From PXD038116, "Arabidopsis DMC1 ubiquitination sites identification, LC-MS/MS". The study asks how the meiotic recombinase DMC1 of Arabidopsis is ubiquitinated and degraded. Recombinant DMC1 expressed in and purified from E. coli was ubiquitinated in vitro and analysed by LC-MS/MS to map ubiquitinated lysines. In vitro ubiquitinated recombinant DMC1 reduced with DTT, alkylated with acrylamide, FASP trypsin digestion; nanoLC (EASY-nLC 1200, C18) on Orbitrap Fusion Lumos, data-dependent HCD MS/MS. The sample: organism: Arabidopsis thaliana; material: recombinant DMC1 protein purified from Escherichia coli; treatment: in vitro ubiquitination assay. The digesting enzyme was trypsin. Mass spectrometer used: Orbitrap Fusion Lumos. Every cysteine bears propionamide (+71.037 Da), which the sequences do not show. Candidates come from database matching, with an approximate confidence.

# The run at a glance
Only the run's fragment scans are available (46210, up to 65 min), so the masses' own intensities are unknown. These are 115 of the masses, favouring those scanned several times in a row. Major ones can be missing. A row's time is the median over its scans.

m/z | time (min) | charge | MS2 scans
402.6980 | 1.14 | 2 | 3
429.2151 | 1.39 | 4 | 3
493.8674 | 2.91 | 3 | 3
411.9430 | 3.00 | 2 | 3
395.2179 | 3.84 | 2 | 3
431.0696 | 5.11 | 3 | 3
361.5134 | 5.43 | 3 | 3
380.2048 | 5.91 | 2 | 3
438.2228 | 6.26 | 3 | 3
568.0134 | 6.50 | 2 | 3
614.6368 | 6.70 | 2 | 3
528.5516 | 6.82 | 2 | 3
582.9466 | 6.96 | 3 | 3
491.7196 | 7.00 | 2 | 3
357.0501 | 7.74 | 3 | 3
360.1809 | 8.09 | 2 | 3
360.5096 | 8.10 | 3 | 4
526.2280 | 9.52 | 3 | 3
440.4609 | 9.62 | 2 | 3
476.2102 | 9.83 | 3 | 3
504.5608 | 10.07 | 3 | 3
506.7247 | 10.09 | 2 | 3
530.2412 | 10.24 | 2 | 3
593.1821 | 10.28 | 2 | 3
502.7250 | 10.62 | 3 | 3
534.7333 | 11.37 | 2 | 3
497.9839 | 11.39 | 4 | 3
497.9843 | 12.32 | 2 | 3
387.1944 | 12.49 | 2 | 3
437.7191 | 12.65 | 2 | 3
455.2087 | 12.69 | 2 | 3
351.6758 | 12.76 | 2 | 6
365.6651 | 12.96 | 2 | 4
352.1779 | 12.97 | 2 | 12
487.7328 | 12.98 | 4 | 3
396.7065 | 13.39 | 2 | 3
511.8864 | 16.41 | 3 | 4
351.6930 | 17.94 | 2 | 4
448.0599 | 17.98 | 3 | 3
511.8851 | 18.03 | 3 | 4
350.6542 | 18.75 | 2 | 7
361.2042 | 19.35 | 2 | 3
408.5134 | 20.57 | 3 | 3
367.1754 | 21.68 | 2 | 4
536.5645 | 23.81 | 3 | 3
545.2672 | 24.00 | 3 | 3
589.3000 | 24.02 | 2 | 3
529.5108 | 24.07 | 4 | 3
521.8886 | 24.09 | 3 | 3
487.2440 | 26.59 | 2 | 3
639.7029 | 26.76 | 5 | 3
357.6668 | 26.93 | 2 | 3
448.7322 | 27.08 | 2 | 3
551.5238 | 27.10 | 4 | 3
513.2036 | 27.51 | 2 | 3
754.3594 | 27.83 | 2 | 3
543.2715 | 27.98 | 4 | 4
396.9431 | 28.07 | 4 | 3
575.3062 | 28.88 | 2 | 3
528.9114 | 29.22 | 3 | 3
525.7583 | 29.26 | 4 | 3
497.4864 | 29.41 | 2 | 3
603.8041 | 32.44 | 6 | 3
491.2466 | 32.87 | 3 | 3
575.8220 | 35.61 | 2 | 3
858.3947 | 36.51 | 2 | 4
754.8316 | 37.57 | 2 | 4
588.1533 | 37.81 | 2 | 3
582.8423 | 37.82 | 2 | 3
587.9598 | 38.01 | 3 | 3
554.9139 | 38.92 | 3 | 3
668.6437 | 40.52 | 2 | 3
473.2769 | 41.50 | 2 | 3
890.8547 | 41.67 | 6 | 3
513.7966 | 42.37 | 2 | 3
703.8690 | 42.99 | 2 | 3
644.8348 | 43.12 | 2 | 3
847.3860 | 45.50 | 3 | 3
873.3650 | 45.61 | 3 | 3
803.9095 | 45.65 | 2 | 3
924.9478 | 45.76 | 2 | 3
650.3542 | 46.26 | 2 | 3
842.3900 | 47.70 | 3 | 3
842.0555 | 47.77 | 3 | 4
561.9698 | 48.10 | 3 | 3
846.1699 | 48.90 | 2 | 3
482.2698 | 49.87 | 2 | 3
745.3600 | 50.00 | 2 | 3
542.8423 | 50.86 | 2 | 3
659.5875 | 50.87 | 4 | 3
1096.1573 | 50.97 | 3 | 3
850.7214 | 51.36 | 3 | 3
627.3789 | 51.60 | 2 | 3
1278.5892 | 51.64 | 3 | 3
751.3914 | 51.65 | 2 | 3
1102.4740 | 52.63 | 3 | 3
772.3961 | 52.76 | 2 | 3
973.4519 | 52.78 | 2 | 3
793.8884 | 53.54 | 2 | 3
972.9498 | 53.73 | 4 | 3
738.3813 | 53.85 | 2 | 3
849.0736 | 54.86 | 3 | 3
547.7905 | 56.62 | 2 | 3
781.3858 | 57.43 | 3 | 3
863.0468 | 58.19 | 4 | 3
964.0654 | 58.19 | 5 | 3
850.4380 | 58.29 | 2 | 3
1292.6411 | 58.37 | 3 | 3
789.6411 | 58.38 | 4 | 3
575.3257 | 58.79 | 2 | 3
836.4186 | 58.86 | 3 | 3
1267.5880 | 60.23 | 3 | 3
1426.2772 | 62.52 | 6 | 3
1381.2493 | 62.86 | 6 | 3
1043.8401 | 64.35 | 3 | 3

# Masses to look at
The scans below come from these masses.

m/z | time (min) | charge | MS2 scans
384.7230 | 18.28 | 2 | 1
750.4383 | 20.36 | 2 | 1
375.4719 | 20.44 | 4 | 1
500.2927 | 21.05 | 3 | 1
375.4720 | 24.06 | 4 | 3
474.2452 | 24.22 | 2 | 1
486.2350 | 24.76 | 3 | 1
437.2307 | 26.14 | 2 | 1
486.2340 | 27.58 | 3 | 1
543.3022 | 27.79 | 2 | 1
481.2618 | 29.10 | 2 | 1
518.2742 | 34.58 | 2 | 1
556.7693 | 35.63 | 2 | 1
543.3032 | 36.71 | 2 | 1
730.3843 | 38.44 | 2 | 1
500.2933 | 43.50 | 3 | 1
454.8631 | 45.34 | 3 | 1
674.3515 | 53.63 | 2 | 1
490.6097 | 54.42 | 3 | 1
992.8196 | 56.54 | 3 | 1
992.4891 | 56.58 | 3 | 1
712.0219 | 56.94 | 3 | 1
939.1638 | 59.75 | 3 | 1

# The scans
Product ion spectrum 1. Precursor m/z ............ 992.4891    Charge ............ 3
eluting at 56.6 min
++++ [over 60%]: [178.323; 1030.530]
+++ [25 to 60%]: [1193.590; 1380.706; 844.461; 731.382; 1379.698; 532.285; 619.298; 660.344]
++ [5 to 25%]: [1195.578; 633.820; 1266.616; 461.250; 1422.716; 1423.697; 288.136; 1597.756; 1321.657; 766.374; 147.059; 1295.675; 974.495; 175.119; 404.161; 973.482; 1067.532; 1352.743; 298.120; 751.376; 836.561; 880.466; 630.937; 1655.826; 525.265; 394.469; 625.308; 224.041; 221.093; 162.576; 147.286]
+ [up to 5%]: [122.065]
Peptide call: EWAANRPELQALCTQYGELAQAGTQR [very strong, 99%]
Peak annotations: 175.12 -> y1 | 221.09 -> int. YG | 288.14 -> a2 | 298.12 -> b2-H2O | 404.16 -> int. CTQ | 461.25 -> y4 | 525.27 -> b9-H2O^2+ | 532.29 -> y5 | 625.31 -> b11-NH3^2+ | 633.82 -> b11^2+ | 660.34 -> y6 | 731.38 -> y7 | 844.46 -> y8 | 973.48 -> b16^2+ | 1030.53 -> y10 | 1067.53 -> b9 | 1193.59 -> y11 | 1195.58 -> b10 | 1266.62 -> b11 | 1321.66 -> y12 | 1379.70 -> b12 | 1380.71 -> b12 iso1 | 1422.72 -> y13 | 1423.70 -> y25^2+

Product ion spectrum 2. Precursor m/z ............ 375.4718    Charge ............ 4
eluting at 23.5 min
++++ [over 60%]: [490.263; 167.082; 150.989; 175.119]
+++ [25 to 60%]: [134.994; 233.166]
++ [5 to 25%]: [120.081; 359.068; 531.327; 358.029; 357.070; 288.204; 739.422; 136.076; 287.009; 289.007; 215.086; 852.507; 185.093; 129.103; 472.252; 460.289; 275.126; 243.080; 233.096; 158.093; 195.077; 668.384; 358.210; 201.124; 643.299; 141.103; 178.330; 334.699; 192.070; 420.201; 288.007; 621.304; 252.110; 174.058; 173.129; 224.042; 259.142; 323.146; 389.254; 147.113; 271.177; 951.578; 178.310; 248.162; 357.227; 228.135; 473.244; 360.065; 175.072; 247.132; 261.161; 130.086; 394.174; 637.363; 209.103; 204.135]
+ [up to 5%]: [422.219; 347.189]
Peptide call: KPAGGHVLAHAATIR [very strong, 99%]
Peak annotations: 158.09 -> y1-NH3 | 175.12 -> y1 | 252.11 -> int. GGH | 271.18 -> y2-NH3 | 288.20 -> y2 | 323.15 -> int. AGGH | 334.70 -> y6^2+ | 389.25 -> y3 | 420.20 -> int. PAGGH | 460.29 -> y4 | 531.33 -> y5 | 637.36 -> y13^2+ | 668.38 -> y6 | 739.42 -> y7 | 852.51 -> y8 | 951.58 -> y9

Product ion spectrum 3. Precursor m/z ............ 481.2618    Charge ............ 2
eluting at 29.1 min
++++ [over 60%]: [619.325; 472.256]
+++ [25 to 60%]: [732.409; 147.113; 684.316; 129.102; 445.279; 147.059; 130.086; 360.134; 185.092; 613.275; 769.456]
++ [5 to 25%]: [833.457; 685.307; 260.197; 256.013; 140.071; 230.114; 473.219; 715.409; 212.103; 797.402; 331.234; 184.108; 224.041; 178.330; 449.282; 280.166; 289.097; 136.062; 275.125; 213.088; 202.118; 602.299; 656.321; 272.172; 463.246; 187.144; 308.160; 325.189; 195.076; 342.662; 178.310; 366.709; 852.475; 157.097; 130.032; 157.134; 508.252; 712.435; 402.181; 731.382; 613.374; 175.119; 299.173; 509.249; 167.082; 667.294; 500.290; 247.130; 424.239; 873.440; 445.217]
Peptide call: QTLCNALK [very strong, 99%]
Peak annotations: 129.10 -> y1-H2O | 130.09 -> y1-NH3 | 147.11 -> y1 | 202.12 -> a2 | 212.10 -> b2-H2O | 213.09 -> b2-NH3 | 230.11 -> b2 | 260.20 -> y2 | 289.10 -> int. CN | 299.17 -> int. NAL | 325.19 -> b3-H2O | 331.23 -> y3 | 360.13 -> int. CNA | 366.71 -> y6^2+ | 402.18 -> int. LCN | 445.28 -> y4 | 472.26 -> parent-H2O^2+ | 473.22 -> int. LCNA | 602.30 -> y5-NH3 | 613.28 -> b5-H2O | 619.33 -> y5 | 684.32 -> b6-H2O | 732.41 -> y6 | 797.40 -> b7-H2O | 833.46 -> y7

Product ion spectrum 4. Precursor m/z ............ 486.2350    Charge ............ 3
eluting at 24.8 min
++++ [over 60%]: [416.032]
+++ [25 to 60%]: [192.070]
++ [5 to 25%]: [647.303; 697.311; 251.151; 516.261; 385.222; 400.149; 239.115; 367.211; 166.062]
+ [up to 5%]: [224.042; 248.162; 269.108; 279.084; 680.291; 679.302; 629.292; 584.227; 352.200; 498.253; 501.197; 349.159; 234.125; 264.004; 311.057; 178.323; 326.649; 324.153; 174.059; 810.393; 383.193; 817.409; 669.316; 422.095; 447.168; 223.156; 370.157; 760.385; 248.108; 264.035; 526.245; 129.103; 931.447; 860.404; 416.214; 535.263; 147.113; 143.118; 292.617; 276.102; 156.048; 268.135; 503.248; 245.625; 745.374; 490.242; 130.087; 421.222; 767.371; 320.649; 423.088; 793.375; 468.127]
Peptide call: IHTCNGLMMHTK [very strong, 99%]
Peak annotations: 129.10 -> y1-H2O | 130.09 -> y1-NH3 | 147.11 -> y1 | 223.16 -> a2 | 248.16 -> y2 | 251.15 -> b2 | 320.65 -> b5^2+ | 324.15 -> y5^2+ | 349.16 -> b6^2+ | 352.20 -> b3 | 367.21 -> y3-H2O | 370.16 -> int. MHT | 385.22 -> y3 | 400.15 -> int. MMH | 447.17 -> int. TCNG | 498.25 -> y4-H2O | 501.20 -> int. MMHT | 516.26 -> y4 | 526.25 -> b4 | 629.29 -> y5-H2O | 647.30 -> y5 | 669.32 -> a6 | 679.30 -> b6-H2O | 680.29 -> b6-NH3 | 697.31 -> b6 | 760.39 -> y6 | 793.38 -> b7-NH3 | 810.39 -> b7 | 817.41 -> y7 | 931.45 -> y8

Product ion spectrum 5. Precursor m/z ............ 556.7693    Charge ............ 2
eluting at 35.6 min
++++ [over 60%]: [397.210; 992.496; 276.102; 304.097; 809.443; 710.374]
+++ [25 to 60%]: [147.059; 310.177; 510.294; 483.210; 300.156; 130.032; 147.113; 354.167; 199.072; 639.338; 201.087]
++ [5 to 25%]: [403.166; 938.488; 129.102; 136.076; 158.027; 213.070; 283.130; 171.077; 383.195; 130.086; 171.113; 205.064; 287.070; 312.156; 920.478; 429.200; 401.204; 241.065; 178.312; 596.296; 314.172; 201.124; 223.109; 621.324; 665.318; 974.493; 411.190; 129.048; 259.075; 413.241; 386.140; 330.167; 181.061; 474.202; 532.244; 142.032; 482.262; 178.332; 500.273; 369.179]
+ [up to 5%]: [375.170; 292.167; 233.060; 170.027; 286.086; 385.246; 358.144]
Peptide call: CEVAEISYK [very strong, 99%]
Peak annotations: 129.10 -> y1-H2O | 130.09 -> y1-NH3 | 136.08 -> imm. Y | 147.06 -> a1 | 147.11 -> y1 | 171.11 -> int. VA | 201.09 -> int. AE | 201.12 -> int. IS | 276.10 -> a2 | 286.09 -> b2-H2O | 292.17 -> y2-H2O | 300.16 -> int. EVA | 304.10 -> b2 | 310.18 -> y2 | 312.16 -> int. EIS-H2O | 314.17 -> int. AEI | 330.17 -> int. EIS | 375.17 -> a3 | 397.21 -> y3 | 401.20 -> int. AEIS | 403.17 -> b3 | 413.24 -> int. VAEI | 429.20 -> int. EVAE | 474.20 -> b4 | 510.29 -> y4 | 621.32 -> y5-H2O | 639.34 -> y5 | 710.37 -> y6 | 809.44 -> y7 | 920.48 -> y8-H2O | 938.49 -> y8

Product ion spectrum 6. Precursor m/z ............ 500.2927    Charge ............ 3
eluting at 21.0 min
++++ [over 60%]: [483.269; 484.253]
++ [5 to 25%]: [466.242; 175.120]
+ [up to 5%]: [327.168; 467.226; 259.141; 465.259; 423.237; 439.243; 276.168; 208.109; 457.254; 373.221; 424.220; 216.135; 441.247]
Peptide call: KPAGGHVLAHAATIR [weak, 60%]; something unlisted [weak, 40%]
Peak annotations: 175.12 -> y1

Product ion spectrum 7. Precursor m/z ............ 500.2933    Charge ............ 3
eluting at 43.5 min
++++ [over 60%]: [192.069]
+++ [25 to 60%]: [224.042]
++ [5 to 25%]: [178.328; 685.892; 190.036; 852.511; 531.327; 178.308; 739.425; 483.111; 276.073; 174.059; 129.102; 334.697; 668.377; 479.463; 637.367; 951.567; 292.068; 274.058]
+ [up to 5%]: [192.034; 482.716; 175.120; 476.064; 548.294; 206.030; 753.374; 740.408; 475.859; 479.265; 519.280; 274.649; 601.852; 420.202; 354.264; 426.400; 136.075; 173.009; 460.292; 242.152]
The same neutral mass as scan 2, in a different charge state, but 20 min later. Recurring here: that scan's y4, y5, y6, y6^2+, y7, y8, y9 and y13^2+.
Peptide call: KPAGGHVLAHAATIR [very strong, 99%]
Peak annotations: 175.12 -> y1 | 274.65 -> b6^2+ | 334.70 -> y6^2+ | 420.20 -> int. PAGGH | 460.29 -> y4 | 531.33 -> y5 | 548.29 -> b6 | 601.85 -> y12^2+ | 637.37 -> y13^2+ | 668.38 -> y6 | 685.89 -> y14^2+ | 739.43 -> y7 | 852.51 -> y8 | 951.57 -> y9

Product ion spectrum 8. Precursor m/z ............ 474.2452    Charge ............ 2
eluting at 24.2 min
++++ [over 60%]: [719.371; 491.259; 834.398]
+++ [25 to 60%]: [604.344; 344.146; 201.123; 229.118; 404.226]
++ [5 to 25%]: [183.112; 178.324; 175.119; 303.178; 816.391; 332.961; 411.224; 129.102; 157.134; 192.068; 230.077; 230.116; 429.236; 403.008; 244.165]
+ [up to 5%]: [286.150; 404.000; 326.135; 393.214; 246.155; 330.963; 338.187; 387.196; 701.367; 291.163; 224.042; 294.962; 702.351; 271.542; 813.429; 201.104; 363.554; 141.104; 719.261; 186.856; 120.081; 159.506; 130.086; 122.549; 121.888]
Peptide call: LDDLSTGAR [very strong, 99%]
Peak annotations: 175.12 -> y1 | 201.12 -> a2 | 229.12 -> b2 | 230.12 -> int. TGA | 246.16 -> y2 | 286.15 -> y3-NH3 | 303.18 -> y3 | 326.14 -> b3-H2O | 344.15 -> b3 | 387.20 -> y4-NH3 | 404.23 -> y4 | 491.26 -> y5 | 604.34 -> y6 | 719.37 -> y7 | 816.39 -> y8-H2O | 834.40 -> y8

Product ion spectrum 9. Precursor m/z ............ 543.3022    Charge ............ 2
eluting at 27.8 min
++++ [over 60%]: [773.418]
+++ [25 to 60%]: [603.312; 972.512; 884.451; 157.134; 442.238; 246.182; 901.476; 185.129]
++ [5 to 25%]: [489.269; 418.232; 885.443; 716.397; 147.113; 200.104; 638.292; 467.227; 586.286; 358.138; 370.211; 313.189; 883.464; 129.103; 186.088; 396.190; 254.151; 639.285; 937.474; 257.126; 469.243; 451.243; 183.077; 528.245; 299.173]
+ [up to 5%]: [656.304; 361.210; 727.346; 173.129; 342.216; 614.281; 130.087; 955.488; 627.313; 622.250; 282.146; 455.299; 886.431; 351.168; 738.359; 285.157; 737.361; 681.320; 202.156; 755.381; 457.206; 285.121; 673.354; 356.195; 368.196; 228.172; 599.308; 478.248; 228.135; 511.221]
Peptide call: IAQGINAGDVK [very strong, 99%]
Peak annotations: 129.10 -> y1-H2O | 130.09 -> y1-NH3 | 147.11 -> y1 | 157.13 -> a2 | 185.13 -> b2 | 186.09 -> int. QG | 200.10 -> int. AQ | 228.14 -> int. IN | 228.17 -> y2-H2O | 246.18 -> y2 | 257.13 -> int. AQG | 285.16 -> int. GIN | 299.17 -> int. QGI | 313.19 -> b3 | 342.22 -> a4 | 356.20 -> int. GINA | 358.14 -> int. NAGD | 361.21 -> y3 | 370.21 -> b4 | 418.23 -> y4 | 442.24 -> y9-H2O^2+ | 451.24 -> y9^2+ | 478.25 -> y10-NH3^2+ | 489.27 -> y5 | 586.29 -> y6-NH3 | 603.31 -> y6 | 716.40 -> y7 | 773.42 -> y8 | 883.46 -> y9-H2O | 884.45 -> y9-NH3 | 901.48 -> y9 | 955.49 -> y10-NH3 | 972.51 -> y10

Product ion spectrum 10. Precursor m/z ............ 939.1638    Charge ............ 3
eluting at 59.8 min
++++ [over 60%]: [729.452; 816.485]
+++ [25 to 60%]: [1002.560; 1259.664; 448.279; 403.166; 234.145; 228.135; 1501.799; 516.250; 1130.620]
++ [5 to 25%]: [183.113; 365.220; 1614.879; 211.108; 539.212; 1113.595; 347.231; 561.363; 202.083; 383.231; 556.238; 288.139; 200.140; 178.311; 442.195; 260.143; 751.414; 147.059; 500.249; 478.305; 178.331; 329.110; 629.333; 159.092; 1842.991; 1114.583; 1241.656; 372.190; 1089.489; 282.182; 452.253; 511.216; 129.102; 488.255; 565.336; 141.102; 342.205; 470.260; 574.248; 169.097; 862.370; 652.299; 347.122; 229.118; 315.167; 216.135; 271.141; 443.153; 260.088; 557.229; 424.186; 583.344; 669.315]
Peptide call: NINSNGSICLDILKEQWSPALTISK [strong, 90%]
Peak annotations: 129.10 -> y1-H2O | 141.10 -> int. PA-CO | 159.09 -> imm. W | 169.10 -> int. PA | 200.14 -> a2 | 202.08 -> int. NS | 211.11 -> b2-NH3 | 216.14 -> y2-H2O | 228.14 -> b2 | 229.12 -> int. LD | 234.15 -> y2 | 260.14 -> int. IC-CO | 282.18 -> int. PAL | 288.14 -> int. IC | 315.17 -> int. INS | 342.21 -> int. LDI | 347.23 -> y3 | 372.19 -> int. NGSI | 383.23 -> int. PALT | 403.17 -> int. CLD | 448.28 -> y4 | 488.26 -> int. SICL | 516.25 -> int. ICLD | 561.36 -> y5 | 583.34 -> int. PALTIS | 729.45 -> y7 | 816.49 -> y8 | 1002.56 -> y9 | 1113.60 -> y10-NH3 | 1130.62 -> y10 | 1241.66 -> y11-H2O | 1259.66 -> y11

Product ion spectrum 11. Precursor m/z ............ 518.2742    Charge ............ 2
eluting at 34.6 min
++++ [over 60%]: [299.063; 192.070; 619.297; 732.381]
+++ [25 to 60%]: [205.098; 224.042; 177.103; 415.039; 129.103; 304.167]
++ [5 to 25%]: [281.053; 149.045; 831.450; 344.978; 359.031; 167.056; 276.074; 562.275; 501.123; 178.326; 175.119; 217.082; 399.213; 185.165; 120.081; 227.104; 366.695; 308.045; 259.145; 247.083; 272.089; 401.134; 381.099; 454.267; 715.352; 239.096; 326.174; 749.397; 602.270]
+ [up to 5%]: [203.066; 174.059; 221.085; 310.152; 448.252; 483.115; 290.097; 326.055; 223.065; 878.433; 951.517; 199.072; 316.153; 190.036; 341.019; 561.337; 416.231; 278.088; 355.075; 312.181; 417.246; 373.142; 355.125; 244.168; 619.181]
Peptide call: GFVLGYSHR [very strong, 99%]
Peak annotations: 120.08 -> imm. F | 175.12 -> y1 | 177.10 -> a2 | 205.10 -> b2 | 304.17 -> b3 | 310.15 -> y5^2+ | 312.18 -> y2 | 366.70 -> y6^2+ | 399.21 -> y3 | 416.23 -> y7^2+ | 562.28 -> y4 | 602.27 -> y5-NH3 | 619.30 -> y5 | 715.35 -> y6-NH3 | 732.38 -> y6 | 831.45 -> y7

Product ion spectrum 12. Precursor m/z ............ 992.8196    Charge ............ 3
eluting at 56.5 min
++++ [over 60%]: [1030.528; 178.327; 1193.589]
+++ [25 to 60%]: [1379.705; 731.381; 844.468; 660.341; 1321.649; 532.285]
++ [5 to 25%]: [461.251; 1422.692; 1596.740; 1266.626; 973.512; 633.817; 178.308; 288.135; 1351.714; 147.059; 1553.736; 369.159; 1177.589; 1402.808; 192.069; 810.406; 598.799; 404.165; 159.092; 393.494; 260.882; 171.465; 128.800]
Peptide call: EWAANRPELQALCTQYGELAQAGTQR picked at isotope +1 [strong, 90%]
Peak annotations: 159.09 -> imm. W | 288.14 -> a2 | 369.16 -> b3-H2O | 461.25 -> y4 | 532.29 -> y5 | 633.82 -> b11^2+ | 660.34 -> y6 | 731.38 -> y7 | 844.47 -> y8 | 973.51 -> y9 | 1030.53 -> y10 | 1177.59 -> b10-H2O | 1193.59 -> y11 | 1266.63 -> b11 | 1321.65 -> y12 | 1351.71 -> a12 | 1379.71 -> b12 | 1422.69 -> y13 | 1553.74 -> b13 | 1596.74 -> y14

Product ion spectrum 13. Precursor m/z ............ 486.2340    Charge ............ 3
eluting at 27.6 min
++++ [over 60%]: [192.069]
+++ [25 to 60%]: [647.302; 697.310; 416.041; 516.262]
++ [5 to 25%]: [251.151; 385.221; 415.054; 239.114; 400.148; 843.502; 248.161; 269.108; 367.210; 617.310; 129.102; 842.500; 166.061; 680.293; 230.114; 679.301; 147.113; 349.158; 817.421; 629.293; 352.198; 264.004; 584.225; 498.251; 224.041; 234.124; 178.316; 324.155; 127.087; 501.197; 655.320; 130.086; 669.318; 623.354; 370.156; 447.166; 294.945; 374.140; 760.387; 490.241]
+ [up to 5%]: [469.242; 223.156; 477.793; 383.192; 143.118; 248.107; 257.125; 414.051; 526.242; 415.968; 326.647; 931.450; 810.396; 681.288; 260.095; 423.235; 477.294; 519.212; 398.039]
Same precursor as scan 4, but 3 min later. Shared peaks include scan 4's y1, y2, y3, y4, y5, y5^2+, y6 and y8.
Peptide call: IHTCNGLMMHTK [very strong, 99%]
Peak annotations: 129.10 -> y1-H2O | 130.09 -> y1-NH3 | 147.11 -> y1 | 223.16 -> a2 | 239.11 -> int. HT | 248.16 -> y2 | 251.15 -> b2 | 269.11 -> int. MH | 324.16 -> y5^2+ | 349.16 -> b6^2+ | 352.20 -> b3 | 367.21 -> y3-H2O | 370.16 -> int. MHT | 385.22 -> y3 | 400.15 -> int. MMH | 447.17 -> int. TCNG | 498.25 -> y4-H2O | 501.20 -> int. MMHT | 516.26 -> y4 | 526.24 -> b4 | 629.29 -> y5-H2O | 647.30 -> y5 | 669.32 -> a6 | 679.30 -> b6-H2O | 697.31 -> b6 | 760.39 -> y6 | 810.40 -> b7 | 931.45 -> y8

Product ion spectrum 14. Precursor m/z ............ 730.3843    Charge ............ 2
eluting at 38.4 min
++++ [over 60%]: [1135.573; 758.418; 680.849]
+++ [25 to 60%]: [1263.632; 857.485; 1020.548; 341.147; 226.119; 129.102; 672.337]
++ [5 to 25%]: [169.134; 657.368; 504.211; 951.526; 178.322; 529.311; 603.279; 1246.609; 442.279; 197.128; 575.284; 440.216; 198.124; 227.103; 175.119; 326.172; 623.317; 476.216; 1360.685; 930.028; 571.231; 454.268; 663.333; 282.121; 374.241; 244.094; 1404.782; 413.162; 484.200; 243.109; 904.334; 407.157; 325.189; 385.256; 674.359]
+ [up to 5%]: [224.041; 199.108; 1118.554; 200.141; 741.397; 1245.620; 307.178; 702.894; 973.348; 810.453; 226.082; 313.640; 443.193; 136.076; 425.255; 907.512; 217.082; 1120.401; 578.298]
Peptide call: VPQDYVTQSGPLR [very strong, 99%]
Peak annotations: 136.08 -> imm. Y | 169.13 -> a2 | 175.12 -> y1 | 197.13 -> b2 | 198.12 -> int. PQ-CO | 226.12 -> int. PQ | 244.09 -> int. QD | 307.18 -> b3-H2O | 325.19 -> b3 | 341.15 -> int. PQD | 385.26 -> y3 | 407.16 -> int. QDY | 425.26 -> y4-NH3 | 440.22 -> b4 | 442.28 -> y4 | 504.21 -> int. PQDY | 529.31 -> y5 | 575.28 -> a5 | 603.28 -> b5 | 623.32 -> y11-H2O^2+ | 657.37 -> y6 | 672.34 -> y12-NH3^2+ | 680.85 -> y12^2+ | 741.40 -> y7-NH3 | 758.42 -> y7 | 857.49 -> y8 | 1020.55 -> y9 | 1118.55 -> y10-NH3 | 1135.57 -> y10 | 1245.62 -> y11-H2O | 1246.61 -> y11-NH3 | 1263.63 -> y11 | 1360.69 -> y12

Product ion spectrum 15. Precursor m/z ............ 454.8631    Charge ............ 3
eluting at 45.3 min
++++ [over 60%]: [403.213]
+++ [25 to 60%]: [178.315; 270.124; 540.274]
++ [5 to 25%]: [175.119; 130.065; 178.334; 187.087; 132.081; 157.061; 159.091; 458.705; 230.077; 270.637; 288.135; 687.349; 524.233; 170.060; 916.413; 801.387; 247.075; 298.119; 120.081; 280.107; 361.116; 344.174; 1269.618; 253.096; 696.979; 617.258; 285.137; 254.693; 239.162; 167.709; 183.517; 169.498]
Peptide call: EWMDNFHPMR [very strong, 99%]
Peak annotations: 120.08 -> imm. F | 159.09 -> imm. W | 175.12 -> y1 | 230.08 -> int. DN | 247.08 -> int. MD | 270.64 -> y4^2+ | 285.14 -> int. FH | 288.14 -> a2 | 298.12 -> b2-H2O | 344.17 -> y5^2+ | 361.12 -> int. MDN | 403.21 -> y3 | 458.71 -> y7^2+ | 524.23 -> y8^2+ | 540.27 -> y4 | 617.26 -> y9^2+ | 687.35 -> y5 | 801.39 -> y6 | 916.41 -> y7

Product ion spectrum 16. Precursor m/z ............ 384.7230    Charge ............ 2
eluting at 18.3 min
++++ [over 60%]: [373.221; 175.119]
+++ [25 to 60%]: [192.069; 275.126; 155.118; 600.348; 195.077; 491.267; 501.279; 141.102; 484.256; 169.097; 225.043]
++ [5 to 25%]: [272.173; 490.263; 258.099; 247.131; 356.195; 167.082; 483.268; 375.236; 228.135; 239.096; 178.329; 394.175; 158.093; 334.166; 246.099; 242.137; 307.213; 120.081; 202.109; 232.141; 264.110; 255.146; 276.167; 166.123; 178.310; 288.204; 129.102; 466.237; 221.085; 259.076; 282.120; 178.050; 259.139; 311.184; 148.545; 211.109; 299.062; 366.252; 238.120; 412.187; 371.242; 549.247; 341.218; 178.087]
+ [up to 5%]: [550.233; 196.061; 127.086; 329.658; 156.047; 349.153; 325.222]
Peptide call: APQPSLR [moderate, 80%]; something unlisted [very weak, 20%]
Peak annotations: 141.10 -> a2 | 158.09 -> y1-NH3 | 169.10 -> b2 | 175.12 -> y1 | 228.14 -> y4-NH3^2+ | 288.20 -> y2 | 375.24 -> y3 | 600.35 -> y5

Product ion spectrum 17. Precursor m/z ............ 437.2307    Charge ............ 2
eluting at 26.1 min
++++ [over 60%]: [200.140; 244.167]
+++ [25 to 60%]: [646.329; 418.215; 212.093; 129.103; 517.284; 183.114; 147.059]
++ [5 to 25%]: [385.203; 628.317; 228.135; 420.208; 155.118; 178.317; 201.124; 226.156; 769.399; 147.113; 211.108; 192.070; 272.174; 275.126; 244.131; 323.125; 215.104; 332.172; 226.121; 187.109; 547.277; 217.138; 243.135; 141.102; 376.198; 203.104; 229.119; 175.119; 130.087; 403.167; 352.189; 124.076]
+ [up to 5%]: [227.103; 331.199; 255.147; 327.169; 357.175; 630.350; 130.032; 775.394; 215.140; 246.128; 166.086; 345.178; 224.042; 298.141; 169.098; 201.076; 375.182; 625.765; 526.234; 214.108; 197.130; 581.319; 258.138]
Peptide call: NLEVCPK [strong, 95%]
Peak annotations: 129.10 -> y1-H2O | 130.09 -> y1-NH3 | 147.11 -> y1 | 200.14 -> a2 | 201.12 -> int. EV-CO | 211.11 -> b2-NH3 | 215.14 -> int. LE-CO | 226.16 -> y2-H2O | 228.14 -> b2 | 229.12 -> int. EV | 243.14 -> int. LE | 244.17 -> y2 | 357.18 -> b3 | 403.17 -> int. EVC | 418.22 -> y3 | 517.28 -> y4 | 628.32 -> y5-H2O | 646.33 -> y5

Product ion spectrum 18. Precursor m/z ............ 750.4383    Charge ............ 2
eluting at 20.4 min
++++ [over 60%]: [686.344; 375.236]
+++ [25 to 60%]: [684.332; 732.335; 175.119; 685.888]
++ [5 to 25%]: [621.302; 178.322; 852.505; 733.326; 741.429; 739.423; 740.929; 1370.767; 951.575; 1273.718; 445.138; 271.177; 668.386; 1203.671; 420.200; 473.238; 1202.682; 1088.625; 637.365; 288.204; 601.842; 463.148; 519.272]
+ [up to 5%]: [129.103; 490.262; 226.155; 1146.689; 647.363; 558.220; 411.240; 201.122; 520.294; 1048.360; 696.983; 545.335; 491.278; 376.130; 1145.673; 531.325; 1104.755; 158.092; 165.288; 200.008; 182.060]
Peptide call: KPAGGHVLAHAATIR picked at isotope +1 [very strong, 99%]
Peak annotations: 158.09 -> y1-NH3 | 175.12 -> y1 | 226.16 -> b2 | 271.18 -> y2-NH3 | 288.20 -> y2 | 411.24 -> b5 | 420.20 -> int. PAGGH | 519.27 -> int. PAGGHV | 520.29 -> b11^2+ | 531.33 -> y5 | 601.84 -> y12^2+ | 637.37 -> y13^2+ | 647.36 -> b7 | 668.39 -> y6 | 685.89 -> y14^2+ | 739.42 -> y7 | 740.93 -> parent-H2O^2+ | 741.43 -> parent-NH3^2+ | 852.51 -> y8 | 951.58 -> y9 | 1088.63 -> y10 | 1202.68 -> y12 | 1273.72 -> y13 | 1370.77 -> y14

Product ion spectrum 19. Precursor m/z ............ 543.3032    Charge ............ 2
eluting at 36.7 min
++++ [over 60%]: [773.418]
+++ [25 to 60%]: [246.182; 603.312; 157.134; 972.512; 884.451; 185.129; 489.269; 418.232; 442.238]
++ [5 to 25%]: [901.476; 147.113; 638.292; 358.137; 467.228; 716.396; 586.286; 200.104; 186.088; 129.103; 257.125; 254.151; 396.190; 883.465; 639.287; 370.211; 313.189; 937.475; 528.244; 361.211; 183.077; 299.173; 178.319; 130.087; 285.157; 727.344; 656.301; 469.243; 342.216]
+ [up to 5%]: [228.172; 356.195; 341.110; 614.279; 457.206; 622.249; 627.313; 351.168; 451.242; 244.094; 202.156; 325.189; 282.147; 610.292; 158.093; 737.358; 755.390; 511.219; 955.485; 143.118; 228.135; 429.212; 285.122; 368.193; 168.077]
Same precursor as scan 9, but 9 min later. Shared peaks include that scan's y4, y5, y6, y7, y8, y9, y9^2+ and y10.
Peptide call: IAQGINAGDVK [very strong, 99%]
Peak annotations: 129.10 -> y1-H2O | 130.09 -> y1-NH3 | 147.11 -> y1 | 157.13 -> a2 | 158.09 -> int. QG-CO | 185.13 -> b2 | 186.09 -> int. QG | 200.10 -> int. AQ | 228.14 -> int. IN | 228.17 -> y2-H2O | 244.09 -> int. AGD | 246.18 -> y2 | 257.13 -> int. AQG | 285.16 -> int. GIN | 299.17 -> int. QGI | 313.19 -> b3 | 342.22 -> a4 | 356.20 -> int. GINA | 358.14 -> int. NAGD | 361.21 -> y3 | 370.21 -> b4 | 418.23 -> y4 | 442.24 -> y9-H2O^2+ | 451.24 -> y9^2+ | 489.27 -> y5 | 586.29 -> y6-NH3 | 603.31 -> y6 | 716.40 -> y7 | 773.42 -> y8 | 883.47 -> y9-H2O | 884.45 -> y9-NH3 | 901.48 -> y9 | 955.49 -> y10-NH3 | 972.51 -> y10

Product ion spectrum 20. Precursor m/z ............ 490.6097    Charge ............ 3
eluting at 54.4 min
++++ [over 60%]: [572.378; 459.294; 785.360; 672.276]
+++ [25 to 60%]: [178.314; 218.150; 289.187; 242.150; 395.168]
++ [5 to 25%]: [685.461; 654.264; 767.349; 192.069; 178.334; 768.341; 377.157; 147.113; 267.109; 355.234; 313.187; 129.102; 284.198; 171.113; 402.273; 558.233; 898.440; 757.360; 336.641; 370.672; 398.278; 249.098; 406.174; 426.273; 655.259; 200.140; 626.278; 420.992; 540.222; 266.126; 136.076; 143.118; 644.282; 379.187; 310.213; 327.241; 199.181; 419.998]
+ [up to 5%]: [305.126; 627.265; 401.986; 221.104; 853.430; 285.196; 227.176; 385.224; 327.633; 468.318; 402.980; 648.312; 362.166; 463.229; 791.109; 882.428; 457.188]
Peptide call: EHQYNLLLGLAAK [very strong, 99%]
Peak annotations: 129.10 -> y1-H2O | 136.08 -> imm. Y | 143.12 -> int. LG-CO | 147.11 -> y1 | 171.11 -> int. LG | 199.18 -> int. LL-CO | 200.14 -> y2-H2O | 218.15 -> y2 | 227.18 -> int. LL | 242.15 -> int. GLA | 249.10 -> b2-H2O | 266.13 -> int. HQ | 267.11 -> b2 | 284.20 -> int. LLG | 289.19 -> y3 | 313.19 -> int. GLAA | 327.63 -> b5-H2O^2+ | 336.64 -> b5^2+ | 355.23 -> int. LGLA | 377.16 -> b3-H2O | 395.17 -> b3 | 402.27 -> y4 | 406.17 -> int. QYN | 459.29 -> y5 | 540.22 -> b4-H2O | 558.23 -> b4 | 572.38 -> y6 | 644.28 -> a5 | 654.26 -> b5-H2O | 672.28 -> b5 | 685.46 -> y7 | 757.36 -> a6 | 767.35 -> b6-H2O | 785.36 -> b6 | 898.44 -> b7

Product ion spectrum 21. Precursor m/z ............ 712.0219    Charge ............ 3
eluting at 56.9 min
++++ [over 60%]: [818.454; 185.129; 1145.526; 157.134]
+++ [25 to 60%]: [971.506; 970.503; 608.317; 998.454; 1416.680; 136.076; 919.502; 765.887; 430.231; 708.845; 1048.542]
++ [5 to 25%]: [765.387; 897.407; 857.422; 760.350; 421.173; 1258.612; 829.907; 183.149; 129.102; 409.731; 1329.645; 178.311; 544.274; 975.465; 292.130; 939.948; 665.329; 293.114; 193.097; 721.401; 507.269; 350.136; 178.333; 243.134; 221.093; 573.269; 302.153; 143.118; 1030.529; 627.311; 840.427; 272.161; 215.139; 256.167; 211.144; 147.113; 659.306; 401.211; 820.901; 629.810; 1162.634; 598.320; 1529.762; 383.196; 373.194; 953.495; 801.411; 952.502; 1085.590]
Peptide call: no peptide assigned
A peptide near this m/z would explain some peaks: GLMAKPDGSIIETPITANFR [z=3] - 302.15 -> b3 | 373.19 -> b4 | 507.27 -> y4 | 608.32 -> y5 | 721.40 -> y6 | 818.45 -> y7 | 857.42 -> b9 | 919.50 -> y8 | 970.50 -> b10 | 1048.54 -> y9

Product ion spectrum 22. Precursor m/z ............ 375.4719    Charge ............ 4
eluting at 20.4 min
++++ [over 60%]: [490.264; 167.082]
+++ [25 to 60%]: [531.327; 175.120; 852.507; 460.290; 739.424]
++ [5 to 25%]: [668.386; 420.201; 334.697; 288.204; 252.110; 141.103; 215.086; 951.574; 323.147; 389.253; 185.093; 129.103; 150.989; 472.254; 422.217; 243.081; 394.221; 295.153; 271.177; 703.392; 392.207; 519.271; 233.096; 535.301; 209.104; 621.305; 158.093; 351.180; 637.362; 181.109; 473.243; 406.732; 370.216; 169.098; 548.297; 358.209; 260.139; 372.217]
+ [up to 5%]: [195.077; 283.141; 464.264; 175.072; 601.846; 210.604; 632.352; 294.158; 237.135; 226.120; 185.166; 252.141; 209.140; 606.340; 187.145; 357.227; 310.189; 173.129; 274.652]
Same precursor as scan 2, but 3 min earlier. The peaks in common include scan 2's y4, y5, y6, y6^2+, y7, y8, y9 and y13^2+.
Peptide call: KPAGGHVLAHAATIR [very strong, 99%]
Peak annotations: 158.09 -> y1-NH3 | 169.10 -> b4-NH3^2+ | 175.12 -> y1 | 226.12 -> int. PAG | 252.11 -> int. GGH | 271.18 -> y2-NH3 | 274.65 -> b6^2+ | 283.14 -> int. PAGG | 288.20 -> y2 | 294.16 -> int. GHV | 323.15 -> int. AGGH | 334.70 -> y6^2+ | 351.18 -> int. GGHV | 370.22 -> y7^2+ | 389.25 -> y3 | 420.20 -> int. PAGGH | 460.29 -> y4 | 519.27 -> int. PAGGHV | 531.33 -> y5 | 548.30 -> b6 | 601.85 -> y12^2+ | 606.34 -> b13^2+ | 637.36 -> y13^2+ | 668.39 -> y6 | 739.42 -> y7 | 852.51 -> y8 | 951.57 -> y9

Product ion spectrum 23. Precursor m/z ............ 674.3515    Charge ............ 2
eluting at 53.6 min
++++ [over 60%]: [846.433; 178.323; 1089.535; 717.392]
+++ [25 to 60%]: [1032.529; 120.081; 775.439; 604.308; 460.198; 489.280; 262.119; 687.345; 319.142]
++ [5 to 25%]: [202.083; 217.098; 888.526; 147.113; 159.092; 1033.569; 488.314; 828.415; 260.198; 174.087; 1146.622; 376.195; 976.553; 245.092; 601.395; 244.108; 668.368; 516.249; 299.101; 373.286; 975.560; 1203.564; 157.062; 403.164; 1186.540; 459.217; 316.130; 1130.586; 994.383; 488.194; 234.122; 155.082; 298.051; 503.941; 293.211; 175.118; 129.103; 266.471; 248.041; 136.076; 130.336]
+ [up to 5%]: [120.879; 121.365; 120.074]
Peptide call: NSNGSICLDILK [very strong, 99%]
Peak annotations: 129.10 -> y1-H2O | 147.11 -> y1 | 174.09 -> a2 | 202.08 -> b2 | 260.20 -> y2 | 299.10 -> b3-NH3 | 316.13 -> b3 | 373.29 -> y3 | 488.31 -> y4 | 601.40 -> y5 | 775.44 -> y6 | 888.53 -> y7 | 975.56 -> y8 | 1146.62 -> y10

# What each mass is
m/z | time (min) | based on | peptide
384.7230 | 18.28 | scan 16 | APQPSLR (uncertain)
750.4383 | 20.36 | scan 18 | KPAGGHVLAHAATIR picked at isotope +1
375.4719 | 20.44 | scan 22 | KPAGGHVLAHAATIR
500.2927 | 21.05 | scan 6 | KPAGGHVLAHAATIR (uncertain)
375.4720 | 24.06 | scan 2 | KPAGGHVLAHAATIR
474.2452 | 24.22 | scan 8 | LDDLSTGAR
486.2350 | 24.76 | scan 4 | IHTCNGLMMHTK
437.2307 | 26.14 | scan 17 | NLEVCPK
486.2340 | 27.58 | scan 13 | IHTCNGLMMHTK
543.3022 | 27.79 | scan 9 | IAQGINAGDVK
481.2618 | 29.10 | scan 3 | QTLCNALK
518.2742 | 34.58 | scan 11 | GFVLGYSHR
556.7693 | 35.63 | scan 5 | CEVAEISYK
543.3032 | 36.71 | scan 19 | IAQGINAGDVK
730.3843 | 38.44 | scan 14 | VPQDYVTQSGPLR
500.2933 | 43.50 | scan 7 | KPAGGHVLAHAATIR
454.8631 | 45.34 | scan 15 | EWMDNFHPMR
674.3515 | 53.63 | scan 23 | NSNGSICLDILK
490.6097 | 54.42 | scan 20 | EHQYNLLLGLAAK
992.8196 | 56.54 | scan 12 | EWAANRPELQALCTQYGELAQAGTQR picked at isotope +1
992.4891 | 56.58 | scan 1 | EWAANRPELQALCTQYGELAQAGTQR
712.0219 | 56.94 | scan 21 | no label
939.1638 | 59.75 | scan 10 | NINSNGSICLDILKEQWSPALTISK